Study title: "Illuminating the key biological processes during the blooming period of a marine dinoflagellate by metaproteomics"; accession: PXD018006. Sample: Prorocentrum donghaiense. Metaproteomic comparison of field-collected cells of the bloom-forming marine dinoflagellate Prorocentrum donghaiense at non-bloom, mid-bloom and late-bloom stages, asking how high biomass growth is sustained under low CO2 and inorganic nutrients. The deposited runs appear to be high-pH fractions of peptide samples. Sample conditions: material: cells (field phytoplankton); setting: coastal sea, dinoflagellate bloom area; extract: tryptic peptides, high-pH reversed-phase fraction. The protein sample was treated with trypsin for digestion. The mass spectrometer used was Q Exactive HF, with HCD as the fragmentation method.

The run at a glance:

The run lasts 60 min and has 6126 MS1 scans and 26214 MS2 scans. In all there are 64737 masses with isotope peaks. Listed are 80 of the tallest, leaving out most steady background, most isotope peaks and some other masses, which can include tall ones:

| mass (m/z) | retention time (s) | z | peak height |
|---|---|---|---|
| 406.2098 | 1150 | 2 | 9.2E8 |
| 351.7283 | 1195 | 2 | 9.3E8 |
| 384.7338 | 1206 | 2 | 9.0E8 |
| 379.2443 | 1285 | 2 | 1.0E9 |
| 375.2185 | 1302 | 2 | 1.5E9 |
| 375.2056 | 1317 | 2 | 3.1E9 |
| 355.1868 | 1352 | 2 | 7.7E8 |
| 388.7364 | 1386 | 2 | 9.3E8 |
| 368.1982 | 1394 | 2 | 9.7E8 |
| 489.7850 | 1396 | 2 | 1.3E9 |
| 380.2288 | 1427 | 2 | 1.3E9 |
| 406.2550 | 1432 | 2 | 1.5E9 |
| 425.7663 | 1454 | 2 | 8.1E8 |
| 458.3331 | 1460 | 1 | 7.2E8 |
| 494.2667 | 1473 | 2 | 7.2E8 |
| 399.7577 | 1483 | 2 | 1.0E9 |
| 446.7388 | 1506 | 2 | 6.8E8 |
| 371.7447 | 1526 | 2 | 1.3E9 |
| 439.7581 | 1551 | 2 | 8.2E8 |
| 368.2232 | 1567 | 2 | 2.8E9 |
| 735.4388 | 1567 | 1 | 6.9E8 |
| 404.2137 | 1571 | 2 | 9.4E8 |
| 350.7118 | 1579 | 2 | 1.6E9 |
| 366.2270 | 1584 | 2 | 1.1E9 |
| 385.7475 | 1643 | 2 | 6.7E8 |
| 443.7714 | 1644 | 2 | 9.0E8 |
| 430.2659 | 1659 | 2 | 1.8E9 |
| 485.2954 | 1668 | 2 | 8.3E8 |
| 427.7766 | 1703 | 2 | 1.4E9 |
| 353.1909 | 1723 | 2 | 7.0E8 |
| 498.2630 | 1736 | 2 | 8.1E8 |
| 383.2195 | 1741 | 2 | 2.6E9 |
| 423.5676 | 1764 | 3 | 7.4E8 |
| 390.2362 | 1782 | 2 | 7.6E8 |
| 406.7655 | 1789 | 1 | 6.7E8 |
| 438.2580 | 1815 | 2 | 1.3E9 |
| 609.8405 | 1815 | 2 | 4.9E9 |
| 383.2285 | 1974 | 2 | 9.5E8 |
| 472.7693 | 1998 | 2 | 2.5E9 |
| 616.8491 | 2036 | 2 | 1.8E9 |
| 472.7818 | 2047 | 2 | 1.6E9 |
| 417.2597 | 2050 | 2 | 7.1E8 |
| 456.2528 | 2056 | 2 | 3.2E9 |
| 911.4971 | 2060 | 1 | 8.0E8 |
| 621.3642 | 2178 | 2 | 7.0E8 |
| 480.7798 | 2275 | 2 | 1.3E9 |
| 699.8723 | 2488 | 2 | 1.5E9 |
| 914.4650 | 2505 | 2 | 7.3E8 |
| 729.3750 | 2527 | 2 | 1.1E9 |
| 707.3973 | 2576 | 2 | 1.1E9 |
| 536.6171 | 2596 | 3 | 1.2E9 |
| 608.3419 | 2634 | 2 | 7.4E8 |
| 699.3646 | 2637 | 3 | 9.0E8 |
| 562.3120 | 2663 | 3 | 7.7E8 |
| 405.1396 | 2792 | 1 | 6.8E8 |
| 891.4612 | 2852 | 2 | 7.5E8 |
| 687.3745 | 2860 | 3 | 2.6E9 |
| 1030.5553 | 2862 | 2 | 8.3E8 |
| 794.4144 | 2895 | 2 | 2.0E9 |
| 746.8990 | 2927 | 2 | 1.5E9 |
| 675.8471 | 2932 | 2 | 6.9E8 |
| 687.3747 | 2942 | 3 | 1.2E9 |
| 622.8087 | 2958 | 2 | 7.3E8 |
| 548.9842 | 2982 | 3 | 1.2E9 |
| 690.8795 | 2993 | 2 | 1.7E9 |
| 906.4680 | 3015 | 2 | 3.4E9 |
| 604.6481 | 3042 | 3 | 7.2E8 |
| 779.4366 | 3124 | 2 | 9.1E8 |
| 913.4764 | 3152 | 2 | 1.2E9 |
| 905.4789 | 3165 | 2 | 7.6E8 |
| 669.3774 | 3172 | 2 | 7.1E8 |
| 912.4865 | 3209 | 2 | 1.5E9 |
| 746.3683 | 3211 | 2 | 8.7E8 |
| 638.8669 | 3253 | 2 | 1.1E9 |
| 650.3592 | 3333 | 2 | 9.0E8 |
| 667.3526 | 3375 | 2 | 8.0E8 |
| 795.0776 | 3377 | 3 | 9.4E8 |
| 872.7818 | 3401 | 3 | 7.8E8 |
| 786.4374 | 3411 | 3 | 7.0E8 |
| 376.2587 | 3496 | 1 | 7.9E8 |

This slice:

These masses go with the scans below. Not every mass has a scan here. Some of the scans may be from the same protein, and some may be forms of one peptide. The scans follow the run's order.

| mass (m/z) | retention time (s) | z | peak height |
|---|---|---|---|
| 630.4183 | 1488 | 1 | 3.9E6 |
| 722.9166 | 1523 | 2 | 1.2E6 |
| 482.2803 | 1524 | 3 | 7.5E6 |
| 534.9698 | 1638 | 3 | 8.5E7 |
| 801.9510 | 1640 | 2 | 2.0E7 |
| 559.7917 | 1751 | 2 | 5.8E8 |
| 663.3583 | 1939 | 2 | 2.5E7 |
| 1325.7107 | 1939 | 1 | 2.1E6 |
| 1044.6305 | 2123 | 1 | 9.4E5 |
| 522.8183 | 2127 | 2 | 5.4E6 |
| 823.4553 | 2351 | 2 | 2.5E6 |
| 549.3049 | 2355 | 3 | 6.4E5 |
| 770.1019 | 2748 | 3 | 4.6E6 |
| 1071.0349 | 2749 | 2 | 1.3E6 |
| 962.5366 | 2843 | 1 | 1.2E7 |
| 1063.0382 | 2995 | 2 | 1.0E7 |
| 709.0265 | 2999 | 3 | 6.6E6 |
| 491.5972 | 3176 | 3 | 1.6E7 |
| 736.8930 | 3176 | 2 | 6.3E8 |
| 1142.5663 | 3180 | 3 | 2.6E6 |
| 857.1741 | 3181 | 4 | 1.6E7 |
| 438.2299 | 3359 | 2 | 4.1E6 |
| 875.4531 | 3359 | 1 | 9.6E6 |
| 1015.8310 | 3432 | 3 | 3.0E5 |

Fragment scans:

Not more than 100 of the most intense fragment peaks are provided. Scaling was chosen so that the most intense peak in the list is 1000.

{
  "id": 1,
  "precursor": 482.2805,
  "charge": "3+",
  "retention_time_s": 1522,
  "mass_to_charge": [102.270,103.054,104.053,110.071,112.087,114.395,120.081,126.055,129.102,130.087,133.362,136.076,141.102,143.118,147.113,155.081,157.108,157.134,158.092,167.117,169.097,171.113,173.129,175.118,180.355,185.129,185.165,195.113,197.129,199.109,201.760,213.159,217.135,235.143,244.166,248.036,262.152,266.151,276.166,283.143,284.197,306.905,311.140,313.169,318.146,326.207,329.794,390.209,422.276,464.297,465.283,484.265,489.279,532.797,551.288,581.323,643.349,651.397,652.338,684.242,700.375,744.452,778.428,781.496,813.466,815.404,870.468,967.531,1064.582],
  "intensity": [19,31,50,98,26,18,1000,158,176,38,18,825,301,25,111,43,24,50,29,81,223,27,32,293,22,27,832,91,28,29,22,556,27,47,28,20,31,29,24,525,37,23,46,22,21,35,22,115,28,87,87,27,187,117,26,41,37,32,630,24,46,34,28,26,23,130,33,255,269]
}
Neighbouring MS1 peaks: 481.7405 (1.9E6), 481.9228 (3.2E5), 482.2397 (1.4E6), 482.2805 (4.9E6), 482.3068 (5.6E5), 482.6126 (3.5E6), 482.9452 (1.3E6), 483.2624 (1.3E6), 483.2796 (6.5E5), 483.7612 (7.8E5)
Suggested sequence: VLAPPPGLGPENKR
Confidence: very high, 99%
Ions assigned: 112.087 immonium R-NH3; 157.108 y1-H2O; 158.092 y1-NH3; 175.118 y1; 185.165 a2; 213.159 b2; 266.151 APP internal; 284.197 b3; 313.169 y5-H2O²⁺; 484.265 y9²⁺; 532.797 y10²⁺; 581.323 y11²⁺; 643.349 y5; 700.375 y6; 813.466 y7; 870.468 y8; 967.531 y9; 1064.582 y10

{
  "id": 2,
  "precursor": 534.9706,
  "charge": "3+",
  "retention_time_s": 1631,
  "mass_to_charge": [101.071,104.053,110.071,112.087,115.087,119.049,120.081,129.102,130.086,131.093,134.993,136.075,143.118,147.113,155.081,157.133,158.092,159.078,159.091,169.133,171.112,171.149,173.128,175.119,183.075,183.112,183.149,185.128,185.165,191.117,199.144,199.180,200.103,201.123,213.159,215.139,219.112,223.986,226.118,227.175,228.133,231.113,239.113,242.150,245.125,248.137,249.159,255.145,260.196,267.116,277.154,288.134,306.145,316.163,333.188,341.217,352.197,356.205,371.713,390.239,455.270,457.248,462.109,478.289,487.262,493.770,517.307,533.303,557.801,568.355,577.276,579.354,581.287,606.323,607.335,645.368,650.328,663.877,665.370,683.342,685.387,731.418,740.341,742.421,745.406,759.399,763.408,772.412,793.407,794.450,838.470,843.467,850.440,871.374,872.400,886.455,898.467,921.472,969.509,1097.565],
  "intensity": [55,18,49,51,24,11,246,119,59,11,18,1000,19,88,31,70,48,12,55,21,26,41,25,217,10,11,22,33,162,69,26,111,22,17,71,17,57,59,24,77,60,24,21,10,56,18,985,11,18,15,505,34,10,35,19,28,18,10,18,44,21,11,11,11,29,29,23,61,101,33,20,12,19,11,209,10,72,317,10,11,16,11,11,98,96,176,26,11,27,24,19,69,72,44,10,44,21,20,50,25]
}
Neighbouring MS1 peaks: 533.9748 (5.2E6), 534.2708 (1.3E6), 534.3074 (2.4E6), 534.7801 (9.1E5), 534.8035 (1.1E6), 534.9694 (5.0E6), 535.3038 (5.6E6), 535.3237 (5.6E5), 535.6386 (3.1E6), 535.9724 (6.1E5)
Suggested sequence: LYIVQARPETVASR
Confidence: very high, 99%
Ions assigned: 101.071 immonium Q; 112.087 immonium R-NH3; 136.075 immonium Y; 143.118 VA-CO internal; 158.092 y1-NH3; 159.078 AS internal; 171.112 VA internal; 173.128 TV-CO internal; 175.119 y1; 183.112 TV-H2O internal; 185.165 IV-CO internal; 200.103 QA internal; 201.123 TV internal; 213.159 IV internal; 228.133 VQ internal; 245.125 y2-NH3; 249.159 a2; 277.154 b2; 316.163 y3-NH3; 333.188 y3; 341.217 IVQ internal; 356.205 QAR internal; 390.239 b3; 455.270 VQAR internal; 493.770 y9²⁺; 533.303 y5; 557.801 y10²⁺; 607.335 y11²⁺; 663.877 y12²⁺; 745.406 y13²⁺; 759.399 y7; 898.467 y8-NH3; 969.509 y9-NH3; 1097.565 y10-NH3

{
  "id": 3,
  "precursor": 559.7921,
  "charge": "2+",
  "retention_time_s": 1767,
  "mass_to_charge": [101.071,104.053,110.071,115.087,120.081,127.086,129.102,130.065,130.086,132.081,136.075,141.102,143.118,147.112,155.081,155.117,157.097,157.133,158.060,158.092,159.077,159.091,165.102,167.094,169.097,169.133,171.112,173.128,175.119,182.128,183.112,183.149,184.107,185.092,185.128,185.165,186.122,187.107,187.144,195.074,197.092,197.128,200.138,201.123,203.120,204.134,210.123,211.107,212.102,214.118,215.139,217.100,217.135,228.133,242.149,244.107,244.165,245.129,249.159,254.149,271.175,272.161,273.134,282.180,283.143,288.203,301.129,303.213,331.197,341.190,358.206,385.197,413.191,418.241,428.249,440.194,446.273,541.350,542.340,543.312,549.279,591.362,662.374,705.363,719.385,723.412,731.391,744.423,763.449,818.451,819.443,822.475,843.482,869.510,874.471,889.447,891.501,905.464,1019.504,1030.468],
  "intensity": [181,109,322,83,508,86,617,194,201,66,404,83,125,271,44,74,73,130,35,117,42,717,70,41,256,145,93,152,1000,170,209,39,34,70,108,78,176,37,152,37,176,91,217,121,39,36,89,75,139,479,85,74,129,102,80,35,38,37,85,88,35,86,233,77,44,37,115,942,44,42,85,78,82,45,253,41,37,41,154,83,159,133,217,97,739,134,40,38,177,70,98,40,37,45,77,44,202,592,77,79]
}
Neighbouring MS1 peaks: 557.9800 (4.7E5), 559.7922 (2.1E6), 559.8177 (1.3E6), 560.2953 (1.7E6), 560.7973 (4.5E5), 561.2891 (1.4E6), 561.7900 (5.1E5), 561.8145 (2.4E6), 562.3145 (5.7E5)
Suggested sequence: VNWGIMDKR
Confidence: moderate, 70%
Close rivals: VNWGLMDKR (very low, 30%)
Ions assigned, assuming the first: 104.053 immonium M; 158.092 y1-NH3; 159.091 immonium W; 175.119 y1; 186.122 a2; 197.092 b2-NH3; 214.118 b2; 303.213 y2; 418.241 y3; 440.194 b4-NH3; 549.279 y4; 719.385 y6; 905.464 y7; 1019.504 y8

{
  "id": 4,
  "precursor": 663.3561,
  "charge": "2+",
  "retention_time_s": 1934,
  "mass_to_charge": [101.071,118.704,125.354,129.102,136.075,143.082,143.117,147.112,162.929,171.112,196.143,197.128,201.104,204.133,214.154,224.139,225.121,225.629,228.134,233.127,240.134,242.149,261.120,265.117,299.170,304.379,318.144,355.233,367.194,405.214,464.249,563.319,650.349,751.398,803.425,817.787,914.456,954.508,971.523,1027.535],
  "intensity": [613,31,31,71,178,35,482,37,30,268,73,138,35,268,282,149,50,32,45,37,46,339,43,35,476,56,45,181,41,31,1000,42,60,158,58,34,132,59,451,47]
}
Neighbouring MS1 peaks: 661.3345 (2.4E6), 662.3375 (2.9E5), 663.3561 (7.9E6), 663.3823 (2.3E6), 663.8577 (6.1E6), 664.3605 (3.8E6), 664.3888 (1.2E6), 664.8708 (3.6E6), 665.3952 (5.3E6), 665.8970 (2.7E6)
Suggested sequence: AVQLYTSVPYGK
Confidence: very high, 99%
Ions assigned: 101.071 immonium Q; 129.102 y1-H2O; 136.075 immonium Y; 143.117 a2; 147.112 y1; 171.112 b2; 197.128 VP internal; 204.133 y2; 214.154 QL-CO internal; 228.134 VQ internal; 233.127 PY-CO internal; 242.149 QL internal; 261.120 PY internal; 265.117 YT internal; 299.170 b3; 318.144 PYG internal; 367.194 y3; 405.214 QLY internal; 464.249 y4; 563.319 y5; 650.349 y6; 751.398 y7; 914.456 y8; 1027.535 y9

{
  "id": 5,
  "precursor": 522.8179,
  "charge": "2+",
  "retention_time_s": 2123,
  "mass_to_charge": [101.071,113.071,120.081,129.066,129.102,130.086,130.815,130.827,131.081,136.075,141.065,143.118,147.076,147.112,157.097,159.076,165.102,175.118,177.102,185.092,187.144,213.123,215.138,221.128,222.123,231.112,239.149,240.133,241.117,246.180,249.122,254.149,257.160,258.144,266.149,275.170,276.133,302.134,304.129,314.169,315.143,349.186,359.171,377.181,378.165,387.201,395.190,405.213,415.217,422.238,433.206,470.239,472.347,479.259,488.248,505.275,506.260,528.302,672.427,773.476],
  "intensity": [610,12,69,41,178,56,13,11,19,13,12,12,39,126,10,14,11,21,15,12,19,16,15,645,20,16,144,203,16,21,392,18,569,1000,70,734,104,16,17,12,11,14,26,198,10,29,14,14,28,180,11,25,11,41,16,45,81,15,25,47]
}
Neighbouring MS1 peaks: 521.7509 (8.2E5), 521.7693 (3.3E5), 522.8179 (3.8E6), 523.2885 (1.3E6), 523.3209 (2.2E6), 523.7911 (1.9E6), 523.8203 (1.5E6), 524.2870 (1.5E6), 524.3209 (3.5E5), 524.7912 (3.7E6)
Suggested sequence: GTITAELIVK
Confidence: high, 90%
Ions assigned: 129.102 y1-H2O; 130.086 y1-NH3; 131.081 a2; 141.065 b2-H2O; 147.112 y1; 159.076 b2; 246.180 y2; 254.149 b3-H2O; 472.347 y4; 672.427 y6; 773.476 y7

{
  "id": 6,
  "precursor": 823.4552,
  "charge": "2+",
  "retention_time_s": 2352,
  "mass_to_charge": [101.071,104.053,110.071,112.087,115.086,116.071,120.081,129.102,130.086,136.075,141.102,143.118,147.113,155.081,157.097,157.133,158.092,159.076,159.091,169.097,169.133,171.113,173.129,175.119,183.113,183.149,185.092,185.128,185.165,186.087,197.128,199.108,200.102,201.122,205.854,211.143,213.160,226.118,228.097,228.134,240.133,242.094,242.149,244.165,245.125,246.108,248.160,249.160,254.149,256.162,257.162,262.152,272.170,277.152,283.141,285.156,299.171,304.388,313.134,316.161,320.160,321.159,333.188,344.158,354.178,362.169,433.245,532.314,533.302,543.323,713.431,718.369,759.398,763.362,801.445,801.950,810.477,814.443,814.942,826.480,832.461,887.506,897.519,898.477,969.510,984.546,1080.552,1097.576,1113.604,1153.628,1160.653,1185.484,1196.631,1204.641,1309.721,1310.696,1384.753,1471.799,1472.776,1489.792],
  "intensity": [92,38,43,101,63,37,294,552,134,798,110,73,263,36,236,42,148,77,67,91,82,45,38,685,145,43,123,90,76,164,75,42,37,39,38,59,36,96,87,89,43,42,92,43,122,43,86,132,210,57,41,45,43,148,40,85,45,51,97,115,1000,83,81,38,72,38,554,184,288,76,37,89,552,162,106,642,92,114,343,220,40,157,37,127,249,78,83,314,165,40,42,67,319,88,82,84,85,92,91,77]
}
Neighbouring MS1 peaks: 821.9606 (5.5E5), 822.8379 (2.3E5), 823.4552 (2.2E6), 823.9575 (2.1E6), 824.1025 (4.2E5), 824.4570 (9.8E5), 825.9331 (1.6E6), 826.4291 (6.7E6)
Relative to scan 2, this peptide measures about 43.01 Da heavier. Recurring here: scan 2's y1, y3, y5 and y7. Shifted by that mass: scan 2's b2 to 320.160, b3 to 433.245.
Suggested sequence: [Carbamyl]-LYIVQARPETVASR
Confidence: high, 90%
Ions assigned: 101.071 immonium Q; 112.087 immonium R-NH3; 129.102 a1; 136.075 immonium Y; 143.118 VA-CO internal; 157.097 b1; 158.092 y1-NH3; 159.076 AS internal; 171.113 VA internal; 173.129 TV-CO internal; 175.119 y1; 183.113 TV-H2O internal; 185.165 IV-CO internal; 200.102 QA internal; 201.122 TV internal; 213.160 IV internal; 228.134 VQ internal; 245.125 y2-NH3; 249.160 YI-CO internal; 262.152 y2; 277.152 YI internal; 299.171 VQA internal; 316.161 y3-NH3; 320.160 b2; 333.188 y3; 433.245 b3; 532.314 b4; 533.302 y5; 759.398 y7; 814.443 p-H2O²⁺; 814.942 p-NH3²⁺; 887.506 b7; 898.477 y8-NH3; 969.510 y9-NH3; 984.546 b8; 1097.576 y10-NH3; 1113.604 b9; 1196.631 b10-H2O; 1309.721 y12-NH3; 1384.753 b12; 1471.799 b13; 1472.776 y13-NH3; 1489.792 y13

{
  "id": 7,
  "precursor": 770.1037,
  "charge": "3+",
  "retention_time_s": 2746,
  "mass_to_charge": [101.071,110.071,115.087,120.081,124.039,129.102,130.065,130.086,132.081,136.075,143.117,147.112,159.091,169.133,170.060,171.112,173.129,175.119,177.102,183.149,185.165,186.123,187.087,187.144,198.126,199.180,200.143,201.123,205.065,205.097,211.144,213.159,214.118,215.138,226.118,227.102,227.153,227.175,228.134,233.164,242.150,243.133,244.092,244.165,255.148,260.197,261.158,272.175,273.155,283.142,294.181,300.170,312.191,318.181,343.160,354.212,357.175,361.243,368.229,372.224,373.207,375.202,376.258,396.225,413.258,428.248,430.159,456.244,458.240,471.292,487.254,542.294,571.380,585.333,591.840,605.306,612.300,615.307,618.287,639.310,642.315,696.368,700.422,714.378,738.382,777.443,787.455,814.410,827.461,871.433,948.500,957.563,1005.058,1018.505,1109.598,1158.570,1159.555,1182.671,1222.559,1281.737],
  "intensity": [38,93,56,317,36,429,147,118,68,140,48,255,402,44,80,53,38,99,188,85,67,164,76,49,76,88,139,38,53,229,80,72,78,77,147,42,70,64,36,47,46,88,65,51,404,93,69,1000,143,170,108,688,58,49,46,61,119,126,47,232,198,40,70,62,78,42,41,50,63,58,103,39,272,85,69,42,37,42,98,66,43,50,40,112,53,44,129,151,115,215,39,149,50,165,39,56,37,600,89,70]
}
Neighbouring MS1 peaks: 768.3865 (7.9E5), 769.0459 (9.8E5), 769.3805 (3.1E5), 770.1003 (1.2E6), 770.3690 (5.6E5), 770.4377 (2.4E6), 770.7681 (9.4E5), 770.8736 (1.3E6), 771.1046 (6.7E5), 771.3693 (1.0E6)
Suggested sequence: unidentified

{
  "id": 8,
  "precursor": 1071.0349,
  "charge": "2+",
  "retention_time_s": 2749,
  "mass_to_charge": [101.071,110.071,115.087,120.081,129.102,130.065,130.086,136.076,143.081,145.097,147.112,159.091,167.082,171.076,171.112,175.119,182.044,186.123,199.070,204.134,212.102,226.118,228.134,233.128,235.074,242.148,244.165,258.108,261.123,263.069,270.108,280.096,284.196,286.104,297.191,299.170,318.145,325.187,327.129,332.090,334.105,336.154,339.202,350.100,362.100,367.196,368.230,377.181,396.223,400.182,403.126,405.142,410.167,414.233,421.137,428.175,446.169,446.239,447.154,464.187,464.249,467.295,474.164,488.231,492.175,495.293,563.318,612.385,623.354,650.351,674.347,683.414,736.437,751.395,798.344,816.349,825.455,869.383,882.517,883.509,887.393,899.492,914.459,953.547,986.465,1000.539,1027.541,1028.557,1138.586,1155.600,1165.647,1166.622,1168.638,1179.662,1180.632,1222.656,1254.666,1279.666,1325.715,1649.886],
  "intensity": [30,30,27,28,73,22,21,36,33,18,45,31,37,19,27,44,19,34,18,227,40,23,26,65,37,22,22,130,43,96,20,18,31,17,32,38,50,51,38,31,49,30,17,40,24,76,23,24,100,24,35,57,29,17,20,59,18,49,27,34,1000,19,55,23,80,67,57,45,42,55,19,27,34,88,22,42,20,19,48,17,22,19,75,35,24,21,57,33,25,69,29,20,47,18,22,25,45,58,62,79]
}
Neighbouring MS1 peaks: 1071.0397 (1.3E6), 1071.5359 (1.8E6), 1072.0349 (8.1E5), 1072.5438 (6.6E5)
Compared with scan 4, this peptide measures about 815.36 Da heavier. Shared peaks include scan 4's y2, y3, y4, y5, y6, y7, y8 and y9. Moved by the same mass: scan 4's b2 to 986.465 (b11 here).
Suggested sequence: AADM[Oxidation]SPGGLAVQLYTSVPYGK
Confidence: very high, 99%
Ions assigned: 101.071 immonium Q; 115.087 a2; 129.102 y1-H2O; 130.086 y1-NH3; 136.076 immonium Y; 143.081 b2; 147.112 y1; 171.112 GL internal; 186.123 y2-H2O; 204.134 y2; 212.102 PGG internal; 228.134 VQ internal; 233.128 PY-CO internal; 235.074 M[Oxidation]S internal; 242.148 QL internal; 258.108 b3; 261.123 PY internal; 263.069 DM[Oxidation] internal; 284.196 LAV internal; 299.170 AVQ internal; 318.145 PYG internal; 325.187 PGGL internal; 332.090 DM[Oxidation]S-H2O internal; 334.105 ADM[Oxidation] internal; 350.100 DM[Oxidation]S internal; 367.196 y3; 396.223 PGGLA internal; 405.142 b4; 421.137 ADM[Oxidation]S internal; 428.175 b5-CH4SO; 446.239 y4-H2O; 447.154 DM[Oxidation]SP internal; 464.249 y4; 474.164 b5-H2O; 492.175 b5; 495.293 PGGLAV internal; 563.318 y5; 650.351 y6; 751.395 y7; 798.344 b9-H2O; 816.349 b9; 869.383 b10-H2O; 887.393 b10; 914.459 y8; 986.465 b11; 1027.541 y9; 1155.600 y10; 1254.666 y11; 1325.715 y12; 1649.886 y16

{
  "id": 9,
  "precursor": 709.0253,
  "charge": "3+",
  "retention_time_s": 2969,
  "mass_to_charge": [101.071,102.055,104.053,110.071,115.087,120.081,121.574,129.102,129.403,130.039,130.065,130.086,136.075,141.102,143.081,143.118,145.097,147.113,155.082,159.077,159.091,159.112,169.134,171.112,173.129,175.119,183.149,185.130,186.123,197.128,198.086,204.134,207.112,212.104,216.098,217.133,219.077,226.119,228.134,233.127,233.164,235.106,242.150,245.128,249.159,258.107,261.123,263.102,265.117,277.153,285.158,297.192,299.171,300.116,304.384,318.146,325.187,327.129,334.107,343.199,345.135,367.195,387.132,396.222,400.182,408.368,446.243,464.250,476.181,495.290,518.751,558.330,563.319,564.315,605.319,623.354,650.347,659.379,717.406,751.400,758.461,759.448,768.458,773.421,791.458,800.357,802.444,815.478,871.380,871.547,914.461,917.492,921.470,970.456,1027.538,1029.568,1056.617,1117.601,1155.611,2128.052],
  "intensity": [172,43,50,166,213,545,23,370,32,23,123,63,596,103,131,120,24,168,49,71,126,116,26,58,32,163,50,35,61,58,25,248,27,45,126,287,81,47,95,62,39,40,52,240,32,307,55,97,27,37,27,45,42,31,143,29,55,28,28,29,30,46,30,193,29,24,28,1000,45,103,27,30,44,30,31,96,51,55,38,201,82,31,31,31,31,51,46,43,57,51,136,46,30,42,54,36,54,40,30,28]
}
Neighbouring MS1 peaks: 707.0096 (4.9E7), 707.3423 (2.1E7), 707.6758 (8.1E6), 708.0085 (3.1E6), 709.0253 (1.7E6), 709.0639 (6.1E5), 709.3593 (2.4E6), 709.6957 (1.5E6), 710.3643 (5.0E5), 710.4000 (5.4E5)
Against scan 8, the neutral mass is about 16.00 Da lighter. The peaks in common include scan 8's y3, y4, y5, y6, y7, y8, y9 and y10. Shifted by that mass: that scan's b5 to 476.181, b9 to 800.357, b11 to 970.456.
Suggested sequence: AADMSPGGLAVQLYTSVPYGK
Confidence: very high, 98%
Ions assigned: 101.071 immonium Q; 104.053 immonium M; 115.087 a2; 129.102 y1-H2O; 130.086 y1-NH3; 136.075 immonium Y; 143.081 b2; 147.113 y1; 186.123 y2-H2O; 204.134 y2; 212.104 PGG internal; 228.134 GGL internal; 242.150 GLA internal; 258.107 b3; 299.171 AVQ internal; 318.146 PYG internal; 325.187 PGGL internal; 334.107 DMS internal; 367.195 y3; 396.222 PGGLA internal; 464.250 y4; 476.181 b5; 495.290 PGGLAV internal; 563.319 y5; 650.347 y6; 751.400 y7; 800.357 b9; 914.461 y8; 970.456 b11; 1027.538 y9; 1155.611 y10

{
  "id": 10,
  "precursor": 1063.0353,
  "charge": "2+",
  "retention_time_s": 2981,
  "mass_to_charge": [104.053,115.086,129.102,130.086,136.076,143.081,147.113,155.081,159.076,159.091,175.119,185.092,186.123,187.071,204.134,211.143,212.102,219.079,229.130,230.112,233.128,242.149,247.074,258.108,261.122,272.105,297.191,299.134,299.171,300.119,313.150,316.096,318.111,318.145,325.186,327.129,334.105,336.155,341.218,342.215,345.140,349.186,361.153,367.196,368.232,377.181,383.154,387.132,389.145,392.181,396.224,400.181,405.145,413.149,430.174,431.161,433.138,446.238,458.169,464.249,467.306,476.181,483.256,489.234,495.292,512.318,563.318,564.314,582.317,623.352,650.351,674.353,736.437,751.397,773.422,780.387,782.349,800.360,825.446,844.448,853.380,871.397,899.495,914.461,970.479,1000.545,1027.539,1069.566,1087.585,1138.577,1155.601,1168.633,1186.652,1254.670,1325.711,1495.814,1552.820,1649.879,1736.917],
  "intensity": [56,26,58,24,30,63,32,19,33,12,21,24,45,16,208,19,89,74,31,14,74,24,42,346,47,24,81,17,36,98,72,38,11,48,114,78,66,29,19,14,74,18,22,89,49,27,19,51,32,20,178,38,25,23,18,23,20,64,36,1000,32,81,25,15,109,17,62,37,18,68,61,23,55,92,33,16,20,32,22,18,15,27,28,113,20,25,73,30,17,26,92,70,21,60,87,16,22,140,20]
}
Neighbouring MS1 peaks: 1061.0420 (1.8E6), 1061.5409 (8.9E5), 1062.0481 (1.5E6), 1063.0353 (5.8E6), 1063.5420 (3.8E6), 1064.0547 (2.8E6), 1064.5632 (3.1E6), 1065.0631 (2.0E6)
Same neutral mass as scan 9, at another charge and at about the same time. The peaks in common include scan 9's y3, y4, y5, y6, y7, y8, y9 and y10.
Suggested sequence: AADMSPGGLAVQLYTSVPYGK
Confidence: very high, 99%
Ions assigned: 104.053 immonium M; 115.086 a2; 129.102 y1-H2O; 130.086 y1-NH3; 136.076 immonium Y; 143.081 b2; 147.113 y1; 155.081 PG internal; 159.076 AD-CO internal; 185.092 SP internal; 186.123 y2-H2O; 187.071 AD internal; 204.134 y2; 212.102 PGG internal; 219.079 MS internal; 230.112 a3; 233.128 PY-CO internal; 242.149 QL internal; 247.074 DM internal; 258.108 b3; 261.122 PY internal; 299.134 SPGG internal; 299.171 AVQ internal; 316.096 DMS-H2O internal; 318.111 ADM internal; 318.145 PYG internal; 325.186 PGGL internal; 334.105 DMS internal; 341.218 VQL internal; 349.186 y3-H2O; 361.153 a4; 367.196 y3; 389.145 b4; 396.224 PGGLA internal; 405.145 ADMS internal; 431.161 DMSP internal; 446.238 y4-H2O; 458.169 b5-H2O; 464.249 y4; 476.181 b5; 495.292 PGGLAV internal; 563.318 y5; 650.351 y6; 751.397 y7; 782.349 b9-H2O; 800.360 b9; 825.446 y16²⁺; 853.380 b10-H2O; 871.397 b10; 914.461 y8; 1027.539 y9; 1138.577 y10-NH3; 1155.601 y10; 1254.670 y11; 1325.711 y12; 1495.814 y14; 1552.820 y15; 1649.879 y16; 1736.917 y17

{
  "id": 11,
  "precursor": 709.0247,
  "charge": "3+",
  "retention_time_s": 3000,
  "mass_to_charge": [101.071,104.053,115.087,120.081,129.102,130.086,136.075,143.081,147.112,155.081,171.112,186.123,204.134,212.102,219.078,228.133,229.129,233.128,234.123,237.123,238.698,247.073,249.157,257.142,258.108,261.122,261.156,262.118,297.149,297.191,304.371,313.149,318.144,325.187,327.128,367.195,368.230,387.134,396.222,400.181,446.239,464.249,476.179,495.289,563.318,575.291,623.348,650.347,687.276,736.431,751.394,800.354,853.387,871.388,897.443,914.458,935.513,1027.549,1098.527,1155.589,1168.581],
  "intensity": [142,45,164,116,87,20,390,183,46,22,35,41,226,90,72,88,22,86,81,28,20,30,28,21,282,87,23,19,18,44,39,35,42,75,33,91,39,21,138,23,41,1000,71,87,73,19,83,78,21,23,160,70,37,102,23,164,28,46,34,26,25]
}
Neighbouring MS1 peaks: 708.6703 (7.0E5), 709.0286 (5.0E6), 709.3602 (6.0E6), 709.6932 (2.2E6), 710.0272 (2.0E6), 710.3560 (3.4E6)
The same precursor as scan 9. Recurring here: scan 9's y3, y4, y5, y6, y7, y8, y9 and y10.
Suggested sequence: AADMSPGGLAVQLYTSVPYGK
Confidence: very high, 99%
Ions assigned: 101.071 immonium Q; 104.053 immonium M; 115.087 a2; 129.102 y1-H2O; 130.086 y1-NH3; 136.075 immonium Y; 143.081 b2; 147.112 y1; 155.081 PG internal; 171.112 GL internal; 186.123 y2-H2O; 204.134 y2; 212.102 PGG internal; 219.078 MS internal; 228.133 VQ internal; 233.128 PY-CO internal; 247.073 DM internal; 258.108 b3; 261.122 PY internal; 318.144 PYG internal; 325.187 PGGL internal; 367.195 y3; 396.222 PGGLA internal; 446.239 y4-H2O; 464.249 y4; 476.179 b5; 495.289 PGGLAV internal; 563.318 y5; 650.347 y6; 687.276 b8; 751.394 y7; 800.354 b9; 853.387 b10-H2O; 871.388 b10; 897.443 y8-NH3; 914.458 y8; 1027.549 y9; 1098.527 b12; 1155.589 y10

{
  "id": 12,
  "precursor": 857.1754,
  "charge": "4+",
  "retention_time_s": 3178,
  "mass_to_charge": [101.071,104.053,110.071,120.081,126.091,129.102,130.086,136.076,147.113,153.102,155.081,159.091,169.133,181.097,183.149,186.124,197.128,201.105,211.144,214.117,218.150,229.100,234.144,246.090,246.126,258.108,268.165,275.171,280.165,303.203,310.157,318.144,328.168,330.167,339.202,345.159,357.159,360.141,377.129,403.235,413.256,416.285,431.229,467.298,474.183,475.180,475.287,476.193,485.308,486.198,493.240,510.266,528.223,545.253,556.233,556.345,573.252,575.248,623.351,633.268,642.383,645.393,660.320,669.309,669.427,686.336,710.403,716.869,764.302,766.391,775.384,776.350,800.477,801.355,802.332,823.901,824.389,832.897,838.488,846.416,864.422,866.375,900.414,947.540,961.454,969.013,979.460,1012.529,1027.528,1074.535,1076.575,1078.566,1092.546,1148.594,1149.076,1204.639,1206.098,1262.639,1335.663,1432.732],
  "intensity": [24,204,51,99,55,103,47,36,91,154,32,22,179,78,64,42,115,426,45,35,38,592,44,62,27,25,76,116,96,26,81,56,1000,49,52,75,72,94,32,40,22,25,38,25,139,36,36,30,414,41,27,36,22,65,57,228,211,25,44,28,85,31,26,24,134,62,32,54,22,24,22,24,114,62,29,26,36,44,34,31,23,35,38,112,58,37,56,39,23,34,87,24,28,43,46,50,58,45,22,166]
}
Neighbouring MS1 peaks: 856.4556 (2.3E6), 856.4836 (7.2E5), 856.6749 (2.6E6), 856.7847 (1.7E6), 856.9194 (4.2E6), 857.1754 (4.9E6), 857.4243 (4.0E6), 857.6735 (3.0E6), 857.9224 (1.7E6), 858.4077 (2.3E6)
Suggested sequence: MPVPMMNVINGGEHAGNKLPMQEFM[Oxidation]IAPVGAK at M+1
Confidence: moderate, 65%
Close rivals: MPVPMMNVINGGEHAGNKLPM[Oxidation]QEFMIAPVGAK at M+1 (very low, 10%); MPVPMMNVIN[Deamidated]GGEHAGNKLPMQEFM[Oxidation]IAPVGAK (very low, 10%)
Ions assigned, assuming the first: 101.071 immonium Q; 104.053 immonium M; 110.071 immonium H; 120.081 immonium F; 129.102 y1-H2O; 130.086 y1-NH3; 147.113 y1; 201.105 a2; 218.150 y2; 229.100 b2; 268.165 APV internal; 275.171 y3; 310.157 b3-H2O; 328.168 b3; 345.159 MNV internal; 357.159 PMQ internal; 360.141 PMM internal; 377.129 MMN internal; 474.183 PMMN internal; 486.198 PMQE internal; 573.252 PMMNV internal; 633.268 PMQEF internal; 686.336 PMMNVI internal; 900.414 b8; 1078.566 y10; 1092.546 y20²⁺

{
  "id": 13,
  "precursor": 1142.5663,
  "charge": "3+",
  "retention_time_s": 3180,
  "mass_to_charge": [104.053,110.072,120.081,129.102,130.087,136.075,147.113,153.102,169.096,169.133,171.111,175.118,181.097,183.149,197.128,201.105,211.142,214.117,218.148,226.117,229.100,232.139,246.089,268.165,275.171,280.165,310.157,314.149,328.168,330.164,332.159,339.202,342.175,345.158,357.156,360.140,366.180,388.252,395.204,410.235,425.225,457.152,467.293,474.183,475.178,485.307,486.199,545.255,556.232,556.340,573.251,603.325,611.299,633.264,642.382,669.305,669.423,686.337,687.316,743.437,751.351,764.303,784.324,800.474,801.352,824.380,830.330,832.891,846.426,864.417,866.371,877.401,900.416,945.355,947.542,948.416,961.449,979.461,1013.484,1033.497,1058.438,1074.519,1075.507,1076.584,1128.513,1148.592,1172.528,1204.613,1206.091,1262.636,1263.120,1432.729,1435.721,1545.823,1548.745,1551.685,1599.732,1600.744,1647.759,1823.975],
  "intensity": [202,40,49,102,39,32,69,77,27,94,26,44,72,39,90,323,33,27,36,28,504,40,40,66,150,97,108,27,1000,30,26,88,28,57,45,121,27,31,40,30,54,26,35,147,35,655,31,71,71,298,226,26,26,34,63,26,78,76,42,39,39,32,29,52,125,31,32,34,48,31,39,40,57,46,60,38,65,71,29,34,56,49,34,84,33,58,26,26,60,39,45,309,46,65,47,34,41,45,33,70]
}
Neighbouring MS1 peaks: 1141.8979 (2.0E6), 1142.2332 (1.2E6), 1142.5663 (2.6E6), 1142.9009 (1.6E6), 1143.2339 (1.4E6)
Suggested sequence: MPVPMMNVINGGEHAGNKLPMQEFM[Oxidation]IAPVGAK at M+1
Confidence: low, 40%
Close rivals: MPVPMMNVINGGEHAGNKLPM[Oxidation]QEFMIAPVGAK at M+1 (very low, 30%); MPVPMMNVIN[Deamidated]GGEHAGNKLPMQEFM[Oxidation]IAPVGAK (very low, 10%)
Ions assigned, assuming the first: 104.053 immonium M; 110.072 immonium H; 120.081 immonium F; 129.102 y1-H2O; 130.087 y1-NH3; 147.113 y1; 201.105 a2; 218.148 y2; 229.100 b2; 268.165 APV internal; 275.171 y3; 310.157 b3-H2O; 328.168 b3; 342.175 INGG internal; 345.158 MNV internal; 357.156 PMQ internal; 360.140 PMM internal; 425.225 b4; 474.183 PMMN internal; 486.199 PMQE internal; 573.251 PMMNV internal; 669.305 b6-H2O; 686.337 PMMNVI internal; 687.316 b6; 784.324 b7-NH3; 801.352 b7; 900.416 b8; 1013.484 b9; 1263.120 y24²⁺

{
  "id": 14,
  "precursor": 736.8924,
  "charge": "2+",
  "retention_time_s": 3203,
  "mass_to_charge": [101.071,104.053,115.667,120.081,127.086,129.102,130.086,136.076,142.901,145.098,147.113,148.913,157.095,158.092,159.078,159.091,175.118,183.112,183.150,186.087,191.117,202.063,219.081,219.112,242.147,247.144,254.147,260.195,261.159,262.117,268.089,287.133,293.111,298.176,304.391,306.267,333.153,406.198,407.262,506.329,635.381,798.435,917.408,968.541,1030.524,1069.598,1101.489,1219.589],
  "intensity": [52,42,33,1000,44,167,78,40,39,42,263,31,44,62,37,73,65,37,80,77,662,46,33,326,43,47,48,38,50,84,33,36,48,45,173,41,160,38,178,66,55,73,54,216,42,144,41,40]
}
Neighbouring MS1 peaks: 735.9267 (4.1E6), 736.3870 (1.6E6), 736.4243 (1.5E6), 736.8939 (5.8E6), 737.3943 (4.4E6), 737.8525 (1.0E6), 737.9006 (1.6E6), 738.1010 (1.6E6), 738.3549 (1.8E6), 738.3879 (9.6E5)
Suggested sequence: AFNATGIYEVFLK
Confidence: very high, 99%
Ions assigned: 120.081 immonium F; 129.102 y1-H2O; 130.086 y1-NH3; 136.076 immonium Y; 147.113 y1; 158.092 NA-CO internal; 186.087 NA internal; 191.117 a2; 219.112 b2; 247.144 VF internal; 260.195 y2; 261.159 FL internal; 262.117 FN internal; 287.133 NAT internal; 293.111 YE internal; 333.153 b3; 406.198 IYE internal; 407.262 y3; 506.329 y4; 635.381 y5; 798.435 y6; 968.541 y8; 1069.598 y9

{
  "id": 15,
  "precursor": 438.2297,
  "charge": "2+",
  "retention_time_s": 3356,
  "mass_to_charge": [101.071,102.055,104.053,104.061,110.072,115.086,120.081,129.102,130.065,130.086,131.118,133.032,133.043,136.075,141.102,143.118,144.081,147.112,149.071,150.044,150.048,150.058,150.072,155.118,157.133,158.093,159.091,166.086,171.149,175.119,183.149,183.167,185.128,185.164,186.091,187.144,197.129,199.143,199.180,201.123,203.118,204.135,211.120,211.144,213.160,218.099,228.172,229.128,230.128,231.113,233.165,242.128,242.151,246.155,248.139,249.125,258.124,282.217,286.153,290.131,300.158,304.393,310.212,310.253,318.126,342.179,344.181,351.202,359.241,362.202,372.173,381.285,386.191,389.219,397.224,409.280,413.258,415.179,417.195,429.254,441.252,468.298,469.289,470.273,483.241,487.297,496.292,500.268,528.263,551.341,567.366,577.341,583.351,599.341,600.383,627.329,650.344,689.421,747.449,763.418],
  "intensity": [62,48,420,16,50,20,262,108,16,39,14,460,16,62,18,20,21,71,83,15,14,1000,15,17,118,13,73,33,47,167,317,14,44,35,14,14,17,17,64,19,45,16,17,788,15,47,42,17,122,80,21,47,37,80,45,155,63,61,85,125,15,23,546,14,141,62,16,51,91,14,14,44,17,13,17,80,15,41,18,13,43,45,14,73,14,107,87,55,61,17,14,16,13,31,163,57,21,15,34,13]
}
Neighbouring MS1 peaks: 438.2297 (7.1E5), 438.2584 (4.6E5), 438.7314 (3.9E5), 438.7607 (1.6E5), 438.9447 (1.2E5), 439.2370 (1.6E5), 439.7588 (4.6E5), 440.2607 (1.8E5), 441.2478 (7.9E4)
Suggested sequence: WMPLVVM
Confidence: high, 90%
Ions assigned: 104.053 immonium M; 150.058 y1; 159.091 immonium W; 249.125 y2; 290.131 a2; 310.212 PLV internal; 318.126 b2; 409.280 PLVV internal; 415.179 b3; 441.252 MPLV internal; 500.268 a4; 528.263 b4; 627.329 b5

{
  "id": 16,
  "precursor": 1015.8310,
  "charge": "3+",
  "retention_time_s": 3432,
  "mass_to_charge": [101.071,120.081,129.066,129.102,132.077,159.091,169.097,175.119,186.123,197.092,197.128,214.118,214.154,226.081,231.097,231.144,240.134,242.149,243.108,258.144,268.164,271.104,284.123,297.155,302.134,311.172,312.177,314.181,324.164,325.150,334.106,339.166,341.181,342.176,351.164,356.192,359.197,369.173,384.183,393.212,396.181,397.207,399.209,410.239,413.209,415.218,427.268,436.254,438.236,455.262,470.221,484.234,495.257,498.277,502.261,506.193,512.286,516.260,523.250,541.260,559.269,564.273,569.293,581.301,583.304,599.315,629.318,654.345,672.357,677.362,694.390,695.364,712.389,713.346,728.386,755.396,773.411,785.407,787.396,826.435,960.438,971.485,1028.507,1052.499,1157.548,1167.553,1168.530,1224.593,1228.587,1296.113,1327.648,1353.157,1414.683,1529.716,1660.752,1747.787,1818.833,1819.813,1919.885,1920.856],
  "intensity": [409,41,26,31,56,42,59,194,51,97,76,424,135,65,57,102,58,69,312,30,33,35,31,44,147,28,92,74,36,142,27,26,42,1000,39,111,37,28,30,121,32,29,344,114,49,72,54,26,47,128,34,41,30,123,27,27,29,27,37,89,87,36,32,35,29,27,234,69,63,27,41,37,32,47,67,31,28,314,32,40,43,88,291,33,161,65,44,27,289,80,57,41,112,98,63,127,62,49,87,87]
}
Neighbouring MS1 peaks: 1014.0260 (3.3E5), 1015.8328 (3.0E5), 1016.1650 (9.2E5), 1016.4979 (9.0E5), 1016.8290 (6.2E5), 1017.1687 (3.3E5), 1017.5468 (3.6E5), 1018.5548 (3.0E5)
Suggested sequence: VNQIGSITEAITASMDSVAEGWGVMVSHR
Confidence: very high, 99%
Ions assigned: 101.071 immonium Q; 159.091 immonium W; 175.119 y1; 186.123 a2; 197.092 b2-NH3; 214.118 b2; 214.154 QI-CO internal; 231.097 TE internal; 240.134 IGS-H2O internal; 242.149 QI internal; 243.108 NQ internal; 258.144 IGS internal; 284.123 TEA-H2O internal; 302.134 TEA internal; 312.177 y2; 314.181 a3; 324.164 b3-H2O; 325.150 b3-NH3; 334.106 SMD internal; 342.176 b3; 356.192 NQI internal; 399.209 y3; 415.218 ITEA internal; 427.268 a4; 438.236 b4-NH3; 455.262 b4; 495.257 b5-NH3; 498.277 y4; 512.286 b5; 581.301 b6-H2O; 599.315 b6; 629.318 y5; 694.390 b7-H2O; 695.364 b7-NH3; 728.386 y6; 785.407 y7; 960.438 y18²⁺; 971.485 y8; 1028.507 y9; 1052.499 y20²⁺; 1157.548 y10; 1167.553 y22²⁺; 1228.587 y11; 1296.113 y25²⁺; 1327.648 y12; 1414.683 y13; 1529.716 y14; 1660.752 y15; 1747.787 y16; 1818.833 y17; 1919.885 y18

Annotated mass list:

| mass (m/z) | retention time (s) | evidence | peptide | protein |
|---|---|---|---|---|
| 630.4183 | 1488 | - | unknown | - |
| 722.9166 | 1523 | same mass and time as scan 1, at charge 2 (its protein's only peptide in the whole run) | VLAPPPGLGPENKR | Uncharacterized protein (A0ABN9QS53) (rests on one peptide) |
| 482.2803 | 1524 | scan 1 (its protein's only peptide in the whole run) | VLAPPPGLGPENKR | Uncharacterized protein (A0ABN9QS53) (rests on one peptide) |
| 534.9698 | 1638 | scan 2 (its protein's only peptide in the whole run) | LYIVQARPETVASR | Pyruvate, water dikinase (A0ABN9VVF4) (rests on one peptide) |
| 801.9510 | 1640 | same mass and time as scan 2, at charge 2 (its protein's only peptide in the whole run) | LYIVQARPETVASR | Pyruvate, water dikinase (A0ABN9VVF4) (rests on one peptide) |
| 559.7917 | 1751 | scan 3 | VNWGIMDKR (I or L uncertain) | Uncharacterized protein (A0ABN9QV20) |
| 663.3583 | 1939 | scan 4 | AVQLYTSVPYGK | Uncharacterized protein (A0ABN9QV20) |
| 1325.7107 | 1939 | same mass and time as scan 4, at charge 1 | AVQLYTSVPYGK | Uncharacterized protein (A0ABN9QV20) |
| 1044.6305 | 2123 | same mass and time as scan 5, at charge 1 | GTITAELIVK | Uncharacterized protein (A0ABN9QV20) |
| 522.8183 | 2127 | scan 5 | GTITAELIVK | Uncharacterized protein (A0ABN9QV20) |
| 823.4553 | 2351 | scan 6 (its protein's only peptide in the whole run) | [Carbamyl]-LYIVQARPETVASR | Pyruvate, water dikinase (A0ABN9VVF4) (rests on one peptide) |
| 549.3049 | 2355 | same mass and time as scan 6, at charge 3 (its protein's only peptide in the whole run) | [Carbamyl]-LYIVQARPETVASR | Pyruvate, water dikinase (A0ABN9VVF4) (rests on one peptide) |
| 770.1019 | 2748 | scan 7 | unknown | - |
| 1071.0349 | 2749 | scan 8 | AADM[Oxidation]SPGGLAVQLYTSVPYGK | Uncharacterized protein (A0ABN9QV20) |
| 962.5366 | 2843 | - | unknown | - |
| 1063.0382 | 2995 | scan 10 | AADMSPGGLAVQLYTSVPYGK | Uncharacterized protein (A0ABN9QV20) |
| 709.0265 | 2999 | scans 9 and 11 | AADMSPGGLAVQLYTSVPYGK | Uncharacterized protein (A0ABN9QV20) |
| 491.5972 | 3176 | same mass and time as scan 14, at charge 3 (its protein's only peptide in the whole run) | AFNATGIYEVFLK | Uncharacterized protein (A0ABN9QIN9) (rests on one peptide) |
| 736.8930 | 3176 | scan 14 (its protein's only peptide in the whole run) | AFNATGIYEVFLK | Uncharacterized protein (A0ABN9QIN9) (rests on one peptide) |
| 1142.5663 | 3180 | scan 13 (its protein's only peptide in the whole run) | MPVPMMNVINGGEHAGNKLPMQEFM[Oxidation]IAPVGAK at M+1 (modification uncertain) | phosphopyruvate hydratase (A0ABN9S2A9) (rests on one peptide) |
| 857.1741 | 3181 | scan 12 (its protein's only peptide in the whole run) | MPVPMMNVINGGEHAGNKLPMQEFM[Oxidation]IAPVGAK at M+1 (modification uncertain) | phosphopyruvate hydratase (A0ABN9S2A9) (rests on one peptide) |
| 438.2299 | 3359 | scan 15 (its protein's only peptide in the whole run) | WMPLVVM | ATP synthase F1 complex delta/epsilon subunit N-terminal domain-containing protein (A0ABN9W2Q0) (rests on one peptide) |
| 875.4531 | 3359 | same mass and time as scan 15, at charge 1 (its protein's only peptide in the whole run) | WMPLVVM | ATP synthase F1 complex delta/epsilon subunit N-terminal domain-containing protein (A0ABN9W2Q0) (rests on one peptide) |
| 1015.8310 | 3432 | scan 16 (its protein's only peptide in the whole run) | VNQIGSITEAITASMDSVAEGWGVMVSHR | phosphopyruvate hydratase (A0ABN9S2A9) (rests on one peptide) |

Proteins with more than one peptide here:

- Scans 3, 4, 5, 8, 9, 10 and 11: 4 peptides of Uncharacterized protein (PCOR1329_LOCUS14948, A0ABN9QV20, Prorocentrum cordatum). These scans cover residues 29-37, 82-91 and 164-184 of its 651 residues.
- Scans 12, 13 and 16: 2 peptides of phosphopyruvate hydratase (PCOR1329_LOCUS25893, A0ABN9S2A9, Prorocentrum cordatum). These scans cover residues 92-123 and 297-325 of its 386 residues.